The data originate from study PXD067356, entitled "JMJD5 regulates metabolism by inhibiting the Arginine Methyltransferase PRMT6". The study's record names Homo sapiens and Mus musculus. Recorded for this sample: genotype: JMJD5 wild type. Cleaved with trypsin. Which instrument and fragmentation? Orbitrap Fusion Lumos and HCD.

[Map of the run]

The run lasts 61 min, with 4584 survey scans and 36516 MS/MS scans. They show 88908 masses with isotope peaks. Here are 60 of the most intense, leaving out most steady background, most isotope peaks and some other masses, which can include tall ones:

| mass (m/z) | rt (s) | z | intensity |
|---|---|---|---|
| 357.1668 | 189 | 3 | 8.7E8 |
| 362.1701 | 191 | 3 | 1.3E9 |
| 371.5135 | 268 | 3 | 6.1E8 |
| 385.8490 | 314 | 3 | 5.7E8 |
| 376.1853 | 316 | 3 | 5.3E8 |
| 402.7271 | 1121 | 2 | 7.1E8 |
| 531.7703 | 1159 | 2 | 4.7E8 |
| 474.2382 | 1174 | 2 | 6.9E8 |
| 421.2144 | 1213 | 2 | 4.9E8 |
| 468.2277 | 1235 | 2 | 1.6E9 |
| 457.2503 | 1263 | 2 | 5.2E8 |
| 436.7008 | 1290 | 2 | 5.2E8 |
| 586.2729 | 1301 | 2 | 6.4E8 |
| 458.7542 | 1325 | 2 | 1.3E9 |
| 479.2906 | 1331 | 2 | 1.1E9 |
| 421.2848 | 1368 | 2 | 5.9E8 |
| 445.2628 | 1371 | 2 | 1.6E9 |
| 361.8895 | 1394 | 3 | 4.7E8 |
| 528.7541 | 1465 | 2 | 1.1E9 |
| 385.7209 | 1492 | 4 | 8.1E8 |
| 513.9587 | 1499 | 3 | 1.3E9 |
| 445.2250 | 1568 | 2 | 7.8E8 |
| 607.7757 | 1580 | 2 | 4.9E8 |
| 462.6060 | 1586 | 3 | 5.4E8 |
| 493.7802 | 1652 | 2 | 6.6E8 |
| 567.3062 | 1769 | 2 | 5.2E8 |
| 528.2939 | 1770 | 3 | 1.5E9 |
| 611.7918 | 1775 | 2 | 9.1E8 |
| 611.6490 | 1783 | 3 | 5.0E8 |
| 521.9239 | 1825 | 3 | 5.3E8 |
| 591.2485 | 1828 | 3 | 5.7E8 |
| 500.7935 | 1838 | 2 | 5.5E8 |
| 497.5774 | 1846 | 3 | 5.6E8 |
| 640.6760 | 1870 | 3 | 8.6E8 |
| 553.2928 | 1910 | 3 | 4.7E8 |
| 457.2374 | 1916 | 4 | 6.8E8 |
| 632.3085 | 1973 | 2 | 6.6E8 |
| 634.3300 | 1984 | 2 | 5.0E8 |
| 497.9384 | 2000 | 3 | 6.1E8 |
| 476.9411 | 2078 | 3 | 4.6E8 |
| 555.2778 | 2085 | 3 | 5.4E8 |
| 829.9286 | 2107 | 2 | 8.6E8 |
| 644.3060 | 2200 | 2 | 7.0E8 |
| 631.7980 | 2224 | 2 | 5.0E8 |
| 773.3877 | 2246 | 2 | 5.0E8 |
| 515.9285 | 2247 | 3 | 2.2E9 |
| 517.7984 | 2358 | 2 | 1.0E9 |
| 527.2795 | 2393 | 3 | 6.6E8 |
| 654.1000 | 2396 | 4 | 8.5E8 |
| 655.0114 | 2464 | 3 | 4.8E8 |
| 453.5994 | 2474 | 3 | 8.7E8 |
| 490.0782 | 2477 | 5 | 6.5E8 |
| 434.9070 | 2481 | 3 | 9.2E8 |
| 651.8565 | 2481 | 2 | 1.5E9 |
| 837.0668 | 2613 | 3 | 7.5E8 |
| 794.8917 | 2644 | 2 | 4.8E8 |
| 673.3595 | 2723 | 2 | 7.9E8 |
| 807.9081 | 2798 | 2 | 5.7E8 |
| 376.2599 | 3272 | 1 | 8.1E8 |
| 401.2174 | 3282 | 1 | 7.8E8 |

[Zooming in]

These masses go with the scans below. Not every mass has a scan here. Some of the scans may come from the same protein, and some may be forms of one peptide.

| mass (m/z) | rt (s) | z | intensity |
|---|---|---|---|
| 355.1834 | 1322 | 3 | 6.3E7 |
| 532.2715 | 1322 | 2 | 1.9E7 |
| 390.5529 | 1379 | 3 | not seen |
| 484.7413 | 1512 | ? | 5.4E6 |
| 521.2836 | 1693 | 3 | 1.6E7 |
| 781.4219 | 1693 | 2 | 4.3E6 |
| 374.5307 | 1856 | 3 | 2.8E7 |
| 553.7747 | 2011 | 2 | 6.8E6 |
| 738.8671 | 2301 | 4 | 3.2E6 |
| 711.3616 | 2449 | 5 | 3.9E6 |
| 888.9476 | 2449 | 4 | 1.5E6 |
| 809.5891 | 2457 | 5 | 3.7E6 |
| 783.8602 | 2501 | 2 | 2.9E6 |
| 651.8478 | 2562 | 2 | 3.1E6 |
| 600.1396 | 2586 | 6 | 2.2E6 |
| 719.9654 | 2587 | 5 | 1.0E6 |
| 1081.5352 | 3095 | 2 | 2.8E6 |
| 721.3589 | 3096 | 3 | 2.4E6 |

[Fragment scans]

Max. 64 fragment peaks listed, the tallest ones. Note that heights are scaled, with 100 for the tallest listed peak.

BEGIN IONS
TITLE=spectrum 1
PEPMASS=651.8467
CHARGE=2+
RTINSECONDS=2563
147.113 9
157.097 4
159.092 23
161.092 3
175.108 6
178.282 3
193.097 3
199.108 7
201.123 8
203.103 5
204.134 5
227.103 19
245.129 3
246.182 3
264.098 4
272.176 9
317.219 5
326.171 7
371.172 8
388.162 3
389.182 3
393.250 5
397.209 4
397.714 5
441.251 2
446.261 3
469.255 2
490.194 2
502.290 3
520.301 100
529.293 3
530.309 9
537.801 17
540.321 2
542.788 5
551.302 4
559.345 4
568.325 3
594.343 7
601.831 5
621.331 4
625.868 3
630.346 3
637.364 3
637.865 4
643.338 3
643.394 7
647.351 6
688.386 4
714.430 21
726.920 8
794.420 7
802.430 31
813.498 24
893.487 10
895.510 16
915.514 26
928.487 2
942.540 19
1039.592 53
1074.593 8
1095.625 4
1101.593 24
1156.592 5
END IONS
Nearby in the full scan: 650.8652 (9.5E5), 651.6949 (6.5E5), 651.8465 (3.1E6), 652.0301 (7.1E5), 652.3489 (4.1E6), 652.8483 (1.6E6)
Interpreted peaks: 147.113 (y1), 246.182 (y2), 393.250 (y3), 530.309 (y4), 643.394 (y5), 714.430 (y6), 813.498 (y7), 942.540 (y8), 1039.592 (y9), 520.301 (y9²⁺), 601.831 (y10²⁺), 264.098 (b2), 490.194 (b4), 643.338 (prec-NH3²⁺), 199.108 (internal PE-CO), 227.103 (internal PE), 326.171 (internal PEV), 397.209 (internal PEVA), 469.255 (internal ALHF), 647.351 (internal PEVALH)
First choice: (+43.01)-GYPEVALHFVK
Conf.: high, 85%

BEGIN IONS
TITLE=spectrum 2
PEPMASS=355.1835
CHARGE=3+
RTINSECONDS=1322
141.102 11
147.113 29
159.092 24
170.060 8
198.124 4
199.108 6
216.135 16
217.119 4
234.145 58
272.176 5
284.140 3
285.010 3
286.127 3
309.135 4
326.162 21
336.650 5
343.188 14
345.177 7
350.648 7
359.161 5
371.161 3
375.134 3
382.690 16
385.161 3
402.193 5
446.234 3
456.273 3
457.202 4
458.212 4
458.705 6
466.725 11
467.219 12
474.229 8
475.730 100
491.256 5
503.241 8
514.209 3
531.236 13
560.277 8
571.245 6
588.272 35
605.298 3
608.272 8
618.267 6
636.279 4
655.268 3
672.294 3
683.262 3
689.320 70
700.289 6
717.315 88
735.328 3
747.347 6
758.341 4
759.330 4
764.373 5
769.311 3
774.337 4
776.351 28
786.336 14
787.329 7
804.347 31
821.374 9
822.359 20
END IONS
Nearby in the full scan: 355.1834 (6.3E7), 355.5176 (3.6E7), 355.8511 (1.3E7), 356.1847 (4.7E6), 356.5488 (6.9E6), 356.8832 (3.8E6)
Interpreted peaks: 147.113 (y1), 234.145 (y2), 608.272 (y5), 764.373 (y6), 382.690 (y6²⁺), 475.730 (y7²⁺), 456.273 (b3), 216.135 (y2-H2O), 217.119 (y2-NH3), 345.177 (y3-H2O), 747.347 (y6-NH3), 466.725 (y7-H2O²⁺), 467.219 (y7-NH3²⁺), 272.176 (a2), 375.134 (internal MNE), 402.193 (internal RMN), 474.229 (internal WRM), 531.236 (internal RMNE), 588.272 (internal WRMN), 159.092 (imm. W)
First choice: IWRMNESK
Conf.: very high, 99%

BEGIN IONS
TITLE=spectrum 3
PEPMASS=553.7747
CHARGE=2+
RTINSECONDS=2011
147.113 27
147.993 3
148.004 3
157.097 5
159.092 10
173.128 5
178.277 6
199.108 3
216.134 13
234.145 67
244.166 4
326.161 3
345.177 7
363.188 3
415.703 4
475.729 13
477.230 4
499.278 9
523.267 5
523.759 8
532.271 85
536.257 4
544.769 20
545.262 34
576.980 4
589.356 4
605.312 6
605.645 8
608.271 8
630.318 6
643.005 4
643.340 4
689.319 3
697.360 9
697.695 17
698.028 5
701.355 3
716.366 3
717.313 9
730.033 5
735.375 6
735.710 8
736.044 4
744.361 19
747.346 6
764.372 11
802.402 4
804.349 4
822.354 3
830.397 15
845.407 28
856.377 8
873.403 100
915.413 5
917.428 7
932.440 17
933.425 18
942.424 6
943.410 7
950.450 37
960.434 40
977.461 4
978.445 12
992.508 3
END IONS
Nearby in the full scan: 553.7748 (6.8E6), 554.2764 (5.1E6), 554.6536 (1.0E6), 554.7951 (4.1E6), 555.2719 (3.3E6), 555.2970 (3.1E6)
Relative to scan 2, the neutral mass is about 43.01 Da heavier. Shared peaks include scan 2's y1, y2, y5, y6 and y7²⁺. Shifted by that mass: scan 2's b3 to 499.278.
Interpreted peaks: 147.113 (y1), 234.145 (y2), 363.188 (y3), 477.230 (y4), 608.271 (y5), 764.372 (y6), 950.450 (y7), 475.729 (y7²⁺), 157.097 (b1), 499.278 (b3), 630.318 (b4), 744.361 (b5), 873.403 (b6), 960.434 (b7), 216.134 (y2-H2O), 345.177 (y3-H2O), 747.346 (y6-NH3), 932.440 (y7-H2O), 933.425 (y7-NH3), 856.377 (b6-NH3), 942.424 (b7-H2O), 943.410 (b7-NH3), 716.366 (a5), 845.407 (a6), 544.769 (prec-H2O²⁺), 545.262 (prec-NH3²⁺), 159.092 (imm. W)
First choice: (+43.01)-IWRMNESK
Conf.: high, 90%

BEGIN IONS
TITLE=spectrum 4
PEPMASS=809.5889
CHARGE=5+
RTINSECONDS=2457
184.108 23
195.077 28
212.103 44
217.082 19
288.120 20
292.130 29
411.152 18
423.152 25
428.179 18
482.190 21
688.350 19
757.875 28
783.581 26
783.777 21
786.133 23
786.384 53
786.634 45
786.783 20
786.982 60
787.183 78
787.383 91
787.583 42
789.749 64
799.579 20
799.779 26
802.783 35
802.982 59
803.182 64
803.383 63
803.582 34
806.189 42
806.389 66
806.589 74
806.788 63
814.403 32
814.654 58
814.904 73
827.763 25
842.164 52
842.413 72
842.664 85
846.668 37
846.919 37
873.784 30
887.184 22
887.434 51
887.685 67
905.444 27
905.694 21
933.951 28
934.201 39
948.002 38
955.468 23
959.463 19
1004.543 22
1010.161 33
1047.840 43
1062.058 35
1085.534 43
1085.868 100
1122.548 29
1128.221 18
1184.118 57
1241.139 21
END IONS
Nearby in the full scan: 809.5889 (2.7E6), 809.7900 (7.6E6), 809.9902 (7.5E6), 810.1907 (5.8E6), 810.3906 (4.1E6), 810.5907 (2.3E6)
Interpreted peaks: 948.002 (y16²⁺), 1004.543 (y17²⁺), 1062.058 (y18²⁺), 1184.118 (y20²⁺), 789.749 (y20³⁺), 1241.139 (y21²⁺), 827.763 (y21³⁺), 955.468 (y24³⁺), 1047.840 (y26³⁺), 1085.534 (y27³⁺), 1128.221 (y28³⁺), 786.783 (y33⁵⁺), 212.103 (b2), 428.179 (b4), 195.077 (b2-NH3), 411.152 (b4-NH3), 482.190 (b5-NH3), 184.108 (a2), 806.189 (prec-NH3⁵⁺), 288.120 (internal TDA), 786.982 (y33⁵⁺ iso1), 787.183 (y33⁵⁺ iso2), 787.383 (y33⁵⁺ iso3), 806.389 (prec-NH3⁵⁺ iso1), 806.589 (prec-NH3⁵⁺ iso2), 806.788 (prec-NH3⁵⁺ iso3), 1085.868 (y27³⁺ iso1)
First choice: NPTDAYQLNYDMHNPFDIC(+57.02)AASYRPIYRGKPVEK
Conf.: high, 90%

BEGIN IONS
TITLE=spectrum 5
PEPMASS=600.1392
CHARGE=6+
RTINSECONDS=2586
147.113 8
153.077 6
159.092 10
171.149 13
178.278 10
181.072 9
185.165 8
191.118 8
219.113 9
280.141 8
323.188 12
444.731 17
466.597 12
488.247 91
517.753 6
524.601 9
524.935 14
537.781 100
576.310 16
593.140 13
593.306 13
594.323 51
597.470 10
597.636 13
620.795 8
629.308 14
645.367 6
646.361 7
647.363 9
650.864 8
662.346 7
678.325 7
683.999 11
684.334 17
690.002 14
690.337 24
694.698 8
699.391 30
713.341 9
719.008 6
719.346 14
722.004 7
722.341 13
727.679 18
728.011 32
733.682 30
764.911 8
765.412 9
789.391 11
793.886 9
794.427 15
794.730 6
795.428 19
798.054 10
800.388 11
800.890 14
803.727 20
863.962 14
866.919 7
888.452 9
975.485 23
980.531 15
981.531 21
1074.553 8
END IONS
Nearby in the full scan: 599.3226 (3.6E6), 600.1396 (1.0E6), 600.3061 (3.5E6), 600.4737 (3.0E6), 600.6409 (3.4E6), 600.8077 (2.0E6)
Interpreted peaks: 147.113 (y1), 645.367 (y5), 323.188 (y5²⁺), 888.452 (y8), 444.731 (y8²⁺), 975.485 (y9), 488.247 (y9²⁺), 1074.553 (y10), 537.781 (y10²⁺), 594.323 (y11²⁺), 650.864 (y12²⁺), 699.391 (y13²⁺), 466.597 (y13³⁺), 764.911 (y14²⁺), 863.962 (y16²⁺), 576.310 (y16³⁺), 694.698 (y19³⁺), 181.072 (b1), 280.141 (b2), 629.308 (b11²⁺), 722.341 (b12²⁺), 866.919 (b15²⁺), 690.002 (b18³⁺), 733.682 (b19³⁺), 803.727 (b21³⁺), 620.795 (b11-NH3²⁺), 713.341 (b12-H2O²⁺), 153.077 (a1), 191.118 (internal AF-CO), 219.113 (internal AF), 159.092 (imm. W), 690.337 (b18³⁺ iso1), 765.412 (y14²⁺ iso1)
First choice: (+43.01)-HVLEGHDRGVNWAAFHPTMPLIVSGADDRQVK
Conf.: high, 90%

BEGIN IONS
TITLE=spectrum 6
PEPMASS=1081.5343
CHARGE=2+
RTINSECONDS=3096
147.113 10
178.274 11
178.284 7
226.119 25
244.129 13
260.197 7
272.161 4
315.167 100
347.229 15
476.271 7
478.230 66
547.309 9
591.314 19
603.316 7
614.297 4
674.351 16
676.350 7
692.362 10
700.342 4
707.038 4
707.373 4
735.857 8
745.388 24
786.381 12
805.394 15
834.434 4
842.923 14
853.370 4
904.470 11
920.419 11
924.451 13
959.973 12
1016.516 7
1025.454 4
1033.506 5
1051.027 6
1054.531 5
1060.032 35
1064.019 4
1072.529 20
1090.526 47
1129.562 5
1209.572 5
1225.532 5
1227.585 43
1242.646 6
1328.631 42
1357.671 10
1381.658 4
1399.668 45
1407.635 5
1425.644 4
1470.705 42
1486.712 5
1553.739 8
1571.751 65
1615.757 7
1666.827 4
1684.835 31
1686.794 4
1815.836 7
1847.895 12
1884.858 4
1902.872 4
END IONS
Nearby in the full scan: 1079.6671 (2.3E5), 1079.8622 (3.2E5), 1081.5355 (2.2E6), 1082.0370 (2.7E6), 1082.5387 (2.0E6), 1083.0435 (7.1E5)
Interpreted peaks: 147.113 (y1), 260.197 (y2), 347.229 (y3), 476.271 (y4), 547.309 (y5), 676.350 (y6), 805.394 (y7), 920.419 (y8), 1033.506 (y9), 1090.526 (y10), 1227.585 (y11), 614.297 (y11²⁺), 1328.631 (y12), 1399.668 (y13), 700.342 (y13²⁺), 1470.705 (y14), 735.857 (y14²⁺), 1571.751 (y15), 786.381 (y15²⁺), 1684.835 (y16), 842.923 (y16²⁺), 1847.895 (y17), 924.451 (y17²⁺), 959.973 (y18²⁺), 1016.516 (y19²⁺), 244.129 (b2), 315.167 (b3), 478.230 (b4), 591.314 (b5), 692.362 (b6), 834.434 (b8), 1129.562 (b11), 1242.646 (b12), 1357.671 (b13), 1486.712 (b14), 1615.757 (b15), 1686.794 (b16), 1815.836 (b17), 1902.872 (b18), 1209.572 (y11-H2O), 1381.658 (y13-H2O), 1553.739 (y15-H2O), 1666.827 (y16-H2O), 226.119 (b2-H2O), 674.351 (b6-H2O), 745.388 (b7-H2O), 1054.531 (b10-H2O), 1884.858 (b18-H2O)
First choice: (+43.01)-SLAYLTAATHGLDEEAESLK
Conf.: high, 85%

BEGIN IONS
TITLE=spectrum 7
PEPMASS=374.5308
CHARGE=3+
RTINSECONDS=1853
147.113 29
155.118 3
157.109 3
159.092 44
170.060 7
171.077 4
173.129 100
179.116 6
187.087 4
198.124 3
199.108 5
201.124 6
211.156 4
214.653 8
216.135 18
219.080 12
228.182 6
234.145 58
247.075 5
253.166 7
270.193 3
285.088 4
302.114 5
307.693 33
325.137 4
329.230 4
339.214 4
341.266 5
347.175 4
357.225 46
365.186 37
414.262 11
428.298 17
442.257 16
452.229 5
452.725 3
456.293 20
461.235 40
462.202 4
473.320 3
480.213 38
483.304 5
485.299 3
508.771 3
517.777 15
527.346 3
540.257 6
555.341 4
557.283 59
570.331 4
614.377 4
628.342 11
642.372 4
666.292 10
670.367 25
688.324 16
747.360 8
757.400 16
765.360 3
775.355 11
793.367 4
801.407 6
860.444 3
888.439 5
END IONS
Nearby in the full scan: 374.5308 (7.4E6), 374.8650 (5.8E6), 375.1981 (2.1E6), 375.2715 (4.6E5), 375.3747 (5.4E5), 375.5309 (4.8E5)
Interpreted peaks: 147.113 (y1), 234.145 (y2), 365.186 (y3), 480.213 (y4), 666.292 (y5), 765.360 (y6), 461.235 (y7²⁺), 517.777 (y8²⁺), 201.124 (b2), 357.225 (b3), 179.116 (b3²⁺), 456.293 (b4), 642.372 (b5), 757.400 (b6), 888.439 (b7), 216.135 (y2-H2O), 347.175 (y3-H2O), 462.202 (y4-H2O), 325.137 (y5-NH3²⁺), 452.229 (y7-H2O²⁺), 452.725 (y7-NH3²⁺), 508.771 (y8-H2O²⁺), 339.214 (b3-H2O), 173.129 (a2), 329.230 (a3), 428.298 (a4), 614.377 (a5), 860.444 (a7), 219.080 (internal MS), 247.075 (internal DM), 270.193 (internal IR), 302.114 (internal WD), 442.257 (internal RVW), 555.341 (internal IRVW), 557.283 (internal RVWD), 159.092 (imm. W)
First choice: SIRVWDMSK
Conf.: very high, 99%

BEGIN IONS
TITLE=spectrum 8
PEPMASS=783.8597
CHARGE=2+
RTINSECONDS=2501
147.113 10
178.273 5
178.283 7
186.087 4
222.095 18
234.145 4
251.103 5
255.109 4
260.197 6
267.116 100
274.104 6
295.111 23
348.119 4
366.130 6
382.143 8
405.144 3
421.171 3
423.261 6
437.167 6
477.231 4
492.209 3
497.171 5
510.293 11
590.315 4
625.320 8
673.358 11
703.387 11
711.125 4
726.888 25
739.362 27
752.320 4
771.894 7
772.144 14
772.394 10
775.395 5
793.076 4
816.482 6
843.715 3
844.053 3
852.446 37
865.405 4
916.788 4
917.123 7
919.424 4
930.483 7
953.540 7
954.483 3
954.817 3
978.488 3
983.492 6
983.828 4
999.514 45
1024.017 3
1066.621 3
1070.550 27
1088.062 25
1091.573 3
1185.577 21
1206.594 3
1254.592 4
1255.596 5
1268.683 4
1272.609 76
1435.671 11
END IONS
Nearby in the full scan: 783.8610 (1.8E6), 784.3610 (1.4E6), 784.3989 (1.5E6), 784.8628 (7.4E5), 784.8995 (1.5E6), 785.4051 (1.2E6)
Interpreted peaks: 147.113 (y1), 260.197 (y2), 423.261 (y3), 510.293 (y4), 625.320 (y5), 739.362 (y6), 852.446 (y7), 999.514 (y8), 1070.550 (y9), 1185.577 (y10), 1272.609 (y11), 1435.671 (y12), 295.111 (b2), 382.143 (b3), 497.171 (b4), 1254.592 (y11-H2O), 1255.596 (y11-NH3), 267.116 (a2), 251.103 (internal YS), 274.104 (internal SDA), 348.119 (internal YSD-H2O), 366.130 (internal YSD), 421.171 (internal SDAF), 437.167 (internal YSDA)
First choice: MYSDAFLNDSYLK
Conf.: very high, 99%
Another precursor seems to contribute: DPSSDLHLLLDQSK, charge 2, m/z 784.40; its peaks: 234.145 (y2), 477.231 (y4), 590.315 (y5), 752.320 (b7), 816.482 (y7), 865.405 (b8), 953.540 (y8), 978.488 (b9), 1066.621 (y9), 1091.573 (b10), 1206.594 (b11), 1268.683 (y11)

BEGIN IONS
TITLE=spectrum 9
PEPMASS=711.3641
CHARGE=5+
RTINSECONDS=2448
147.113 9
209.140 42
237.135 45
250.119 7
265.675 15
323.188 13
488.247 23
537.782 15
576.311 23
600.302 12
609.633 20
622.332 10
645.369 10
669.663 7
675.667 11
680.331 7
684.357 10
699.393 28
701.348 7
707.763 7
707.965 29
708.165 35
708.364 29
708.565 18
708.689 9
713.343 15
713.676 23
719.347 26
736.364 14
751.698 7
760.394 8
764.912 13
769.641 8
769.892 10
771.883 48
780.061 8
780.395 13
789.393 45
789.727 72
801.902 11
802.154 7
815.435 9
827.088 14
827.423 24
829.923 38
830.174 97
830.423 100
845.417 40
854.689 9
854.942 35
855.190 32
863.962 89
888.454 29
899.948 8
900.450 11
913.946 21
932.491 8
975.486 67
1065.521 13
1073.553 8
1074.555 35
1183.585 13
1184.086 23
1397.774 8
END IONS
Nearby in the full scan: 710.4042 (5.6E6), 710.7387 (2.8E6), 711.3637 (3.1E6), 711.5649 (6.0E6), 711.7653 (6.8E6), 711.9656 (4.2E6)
Compared with scan 5, this peptide measures about 43.01 Da lighter. The peaks in common include scan 5's y9, y9²⁺, y10, y10²⁺, y13²⁺, y14²⁺, y16²⁺ and y16³⁺. Moved by the same mass, divided by the ion's charge: scan 5's b2 to 237.135, b15²⁺ to 845.417, b18³⁺ to 675.667, b19³⁺ to 719.347, b21³⁺ to 789.393.
Interpreted peaks: 147.113 (y1), 265.675 (y4²⁺), 645.369 (y5), 323.188 (y5²⁺), 760.394 (y6), 888.454 (y8), 975.486 (y9), 488.247 (y9²⁺), 1074.555 (y10), 537.782 (y10²⁺), 1397.774 (y13), 699.393 (y13²⁺), 764.912 (y14²⁺), 815.435 (y15²⁺), 863.962 (y16²⁺), 576.311 (y16³⁺), 932.491 (y17²⁺), 237.135 (b2), 736.364 (b13²⁺), 771.883 (b14²⁺), 845.417 (b15²⁺), 913.946 (b16²⁺), 609.633 (b16³⁺), 675.667 (b18³⁺), 719.347 (b19³⁺), 751.698 (b20³⁺), 1183.585 (b21²⁺), 789.393 (b21³⁺), 827.088 (b22³⁺), 209.140 (a2), 707.763 (prec-H2O⁵⁺), 707.965 (prec-NH3⁵⁺), 708.165 (prec-NH3⁵⁺ iso1), 708.364 (prec-NH3⁵⁺ iso2), 708.565 (prec-NH3⁵⁺ iso3), 789.727 (b21³⁺ iso1), 827.423 (b22³⁺ iso1), 1184.086 (b21²⁺ iso1)
First choice: HVLEGHDRGVNWAAFHPTMPLIVSGADDRQVK
Conf.: very high, 99%

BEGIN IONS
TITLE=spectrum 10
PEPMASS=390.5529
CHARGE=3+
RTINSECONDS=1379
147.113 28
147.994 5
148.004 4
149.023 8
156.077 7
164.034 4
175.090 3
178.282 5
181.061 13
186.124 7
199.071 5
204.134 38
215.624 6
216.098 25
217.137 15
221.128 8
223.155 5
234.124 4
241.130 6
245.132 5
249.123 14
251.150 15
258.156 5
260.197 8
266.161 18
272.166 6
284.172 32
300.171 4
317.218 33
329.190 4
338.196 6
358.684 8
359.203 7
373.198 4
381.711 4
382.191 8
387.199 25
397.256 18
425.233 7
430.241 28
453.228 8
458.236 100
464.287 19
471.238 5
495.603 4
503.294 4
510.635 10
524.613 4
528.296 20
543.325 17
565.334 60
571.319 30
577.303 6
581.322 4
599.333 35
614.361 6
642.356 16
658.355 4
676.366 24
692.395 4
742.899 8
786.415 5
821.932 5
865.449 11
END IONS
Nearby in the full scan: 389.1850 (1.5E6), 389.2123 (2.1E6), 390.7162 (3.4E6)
Interpreted peaks: 147.113 (y1), 284.172 (y2), 397.256 (y3), 528.296 (y4), 599.333 (y5), 300.171 (y5²⁺), 258.156 (b2), 387.199 (b3), 458.236 (b4), 571.319 (b5), 642.356 (b6), 266.161 (y2-H2O), 241.130 (b2-NH3), 359.203 (a3), 430.241 (a4), 543.325 (a5), 614.361 (a6), 382.191 (internal MLH), 453.228 (internal AMLH)
First choice: TREAIAMLHK
Conf.: very high, 99%

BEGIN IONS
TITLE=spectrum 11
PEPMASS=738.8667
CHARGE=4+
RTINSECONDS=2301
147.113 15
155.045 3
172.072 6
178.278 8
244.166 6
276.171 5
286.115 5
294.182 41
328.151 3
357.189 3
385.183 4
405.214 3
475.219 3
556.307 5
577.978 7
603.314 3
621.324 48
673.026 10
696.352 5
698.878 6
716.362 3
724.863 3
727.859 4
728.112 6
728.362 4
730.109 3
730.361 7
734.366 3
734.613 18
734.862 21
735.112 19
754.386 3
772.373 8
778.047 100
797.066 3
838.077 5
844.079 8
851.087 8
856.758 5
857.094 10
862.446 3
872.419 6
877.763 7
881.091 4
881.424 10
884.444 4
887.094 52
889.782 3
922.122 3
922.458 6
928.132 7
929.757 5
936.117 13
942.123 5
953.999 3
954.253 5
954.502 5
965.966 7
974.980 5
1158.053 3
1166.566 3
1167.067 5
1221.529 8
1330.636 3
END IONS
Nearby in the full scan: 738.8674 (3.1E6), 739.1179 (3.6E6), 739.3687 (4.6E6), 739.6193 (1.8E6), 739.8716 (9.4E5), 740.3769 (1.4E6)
Interpreted peaks: 147.113 (y1), 294.182 (y2), 621.324 (y5), 577.978 (y14³⁺), 673.026 (y16³⁺), 856.758 (y20³⁺), 889.782 (y21³⁺), 172.072 (b2), 286.115 (b3), 385.183 (b4), 1221.529 (b10), 1166.566 (b19²⁺), 778.047 (b19³⁺), 844.079 (b21³⁺), 887.094 (b22³⁺), 936.117 (b23³⁺), 276.171 (y2-H2O), 405.214 (y3-H2O), 603.314 (y5-H2O), 155.045 (b2-NH3), 1158.053 (b19-NH3²⁺), 357.189 (a4), 734.366 (prec-H2O⁴⁺), 734.613 (prec-NH3⁴⁺), 328.151 (internal PTE), 475.219 (internal PTEF), 734.862 (prec-NH3⁴⁺ iso1), 735.112 (prec-NH3⁴⁺ iso2), 857.094 (y20³⁺ iso1), 1167.067 (b19²⁺ iso1)
First choice: GNNVYC(+57.02)LDREC(+57.02)RPRVLTIDPTEFK
Conf.: high, 90%

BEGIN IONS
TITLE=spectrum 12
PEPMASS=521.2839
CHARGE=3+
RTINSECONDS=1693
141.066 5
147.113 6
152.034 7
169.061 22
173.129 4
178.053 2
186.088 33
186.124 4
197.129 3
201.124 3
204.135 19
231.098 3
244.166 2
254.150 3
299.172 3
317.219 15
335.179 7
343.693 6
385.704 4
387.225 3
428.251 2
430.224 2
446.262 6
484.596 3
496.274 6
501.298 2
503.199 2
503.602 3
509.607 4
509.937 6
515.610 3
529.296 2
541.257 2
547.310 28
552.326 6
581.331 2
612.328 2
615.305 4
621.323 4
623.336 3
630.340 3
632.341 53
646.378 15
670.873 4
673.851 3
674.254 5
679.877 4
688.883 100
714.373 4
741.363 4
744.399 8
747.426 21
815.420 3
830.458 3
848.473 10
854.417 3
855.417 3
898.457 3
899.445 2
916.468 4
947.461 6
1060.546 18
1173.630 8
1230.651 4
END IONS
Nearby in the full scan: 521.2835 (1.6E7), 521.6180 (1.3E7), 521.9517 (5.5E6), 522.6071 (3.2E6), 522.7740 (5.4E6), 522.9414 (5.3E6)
Interpreted peaks: 147.113 (y1), 204.135 (y2), 317.219 (y3), 446.262 (y4), 547.310 (y5), 646.378 (y6), 747.426 (y7), 848.473 (y8), 552.326 (y10²⁺), 632.341 (y11²⁺), 688.883 (y12²⁺), 186.088 (b2), 299.172 (b3), 615.305 (b5), 714.373 (b6), 815.420 (b7), 916.468 (b8), 186.124 (y2-H2O), 428.251 (y4-H2O), 529.296 (y5-H2O), 830.458 (y8-H2O), 623.336 (y11-H2O²⁺), 679.877 (y12-H2O²⁺), 744.399 (y13-NH3²⁺), 169.061 (b2-NH3), 898.457 (b8-H2O), 899.445 (b8-NH3), 515.610 (prec-NH3³⁺), 173.129 (internal VT-CO), 201.124 (internal VT), 231.098 (internal TE), 430.224 (internal IC(+57.02)R)
First choice: GQIC(+57.02)RVTTVTEIGK
Conf.: very high, 99%

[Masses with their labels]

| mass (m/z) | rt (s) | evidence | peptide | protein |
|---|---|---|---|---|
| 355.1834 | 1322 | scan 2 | IWRMNESK | COPA |
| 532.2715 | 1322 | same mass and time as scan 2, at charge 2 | IWRMNESK | COPA |
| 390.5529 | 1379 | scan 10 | TREAIAMLHK | STAG2 |
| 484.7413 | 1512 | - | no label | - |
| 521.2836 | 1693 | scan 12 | GQIC(+57.02)RVTTVTEIGK | COPA |
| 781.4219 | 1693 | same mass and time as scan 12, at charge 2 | GQIC(+57.02)RVTTVTEIGK | COPA |
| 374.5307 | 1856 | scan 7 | SIRVWDMSK | COPA |
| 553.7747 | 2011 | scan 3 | (+43.01)-IWRMNESK | COPA |
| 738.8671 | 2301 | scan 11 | GNNVYC(+57.02)LDREC(+57.02)RPRVLTIDPTEFK | COPA |
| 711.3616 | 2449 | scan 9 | HVLEGHDRGVNWAAFHPTMPLIVSGADDRQVK | COPA |
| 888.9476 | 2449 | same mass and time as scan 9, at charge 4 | HVLEGHDRGVNWAAFHPTMPLIVSGADDRQVK | COPA |
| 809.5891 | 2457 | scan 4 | NPTDAYQLNYDMHNPFDIC(+57.02)AASYRPIYRGKPVEK | COPA |
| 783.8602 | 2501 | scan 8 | MYSDAFLNDSYLK | STAG2 (or a close relative) |
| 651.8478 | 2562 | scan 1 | (+43.01)-GYPEVALHFVK | COPA |
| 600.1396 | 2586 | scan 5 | (+43.01)-HVLEGHDRGVNWAAFHPTMPLIVSGADDRQVK | COPA |
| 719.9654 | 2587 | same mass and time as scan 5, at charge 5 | (+43.01)-HVLEGHDRGVNWAAFHPTMPLIVSGADDRQVK | COPA |
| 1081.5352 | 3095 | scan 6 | (+43.01)-SLAYLTAATHGLDEEAESLK | COPA |
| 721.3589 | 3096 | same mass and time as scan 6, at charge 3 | (+43.01)-SLAYLTAATHGLDEEAESLK | COPA |

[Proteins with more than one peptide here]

- Scans 1, 2, 3, 4, 5, 6, 7, 9, 11 and 12: 8 peptides of Coatomer subunit alpha (COPA, P53621). These scans cover residues 199-238, 272-280, 575-598, 633-643, 756-775, 1151-1184 and 1198-1211 of its 1224 residues.
- Scans 8 and 10: 2 peptides of Cohesin subunit SA-2 (STAG2, Q8N3U4). These scans cover residues 318-330 and 966-975 of its 1231 residues. 1 of the peptides could also come from a close relative.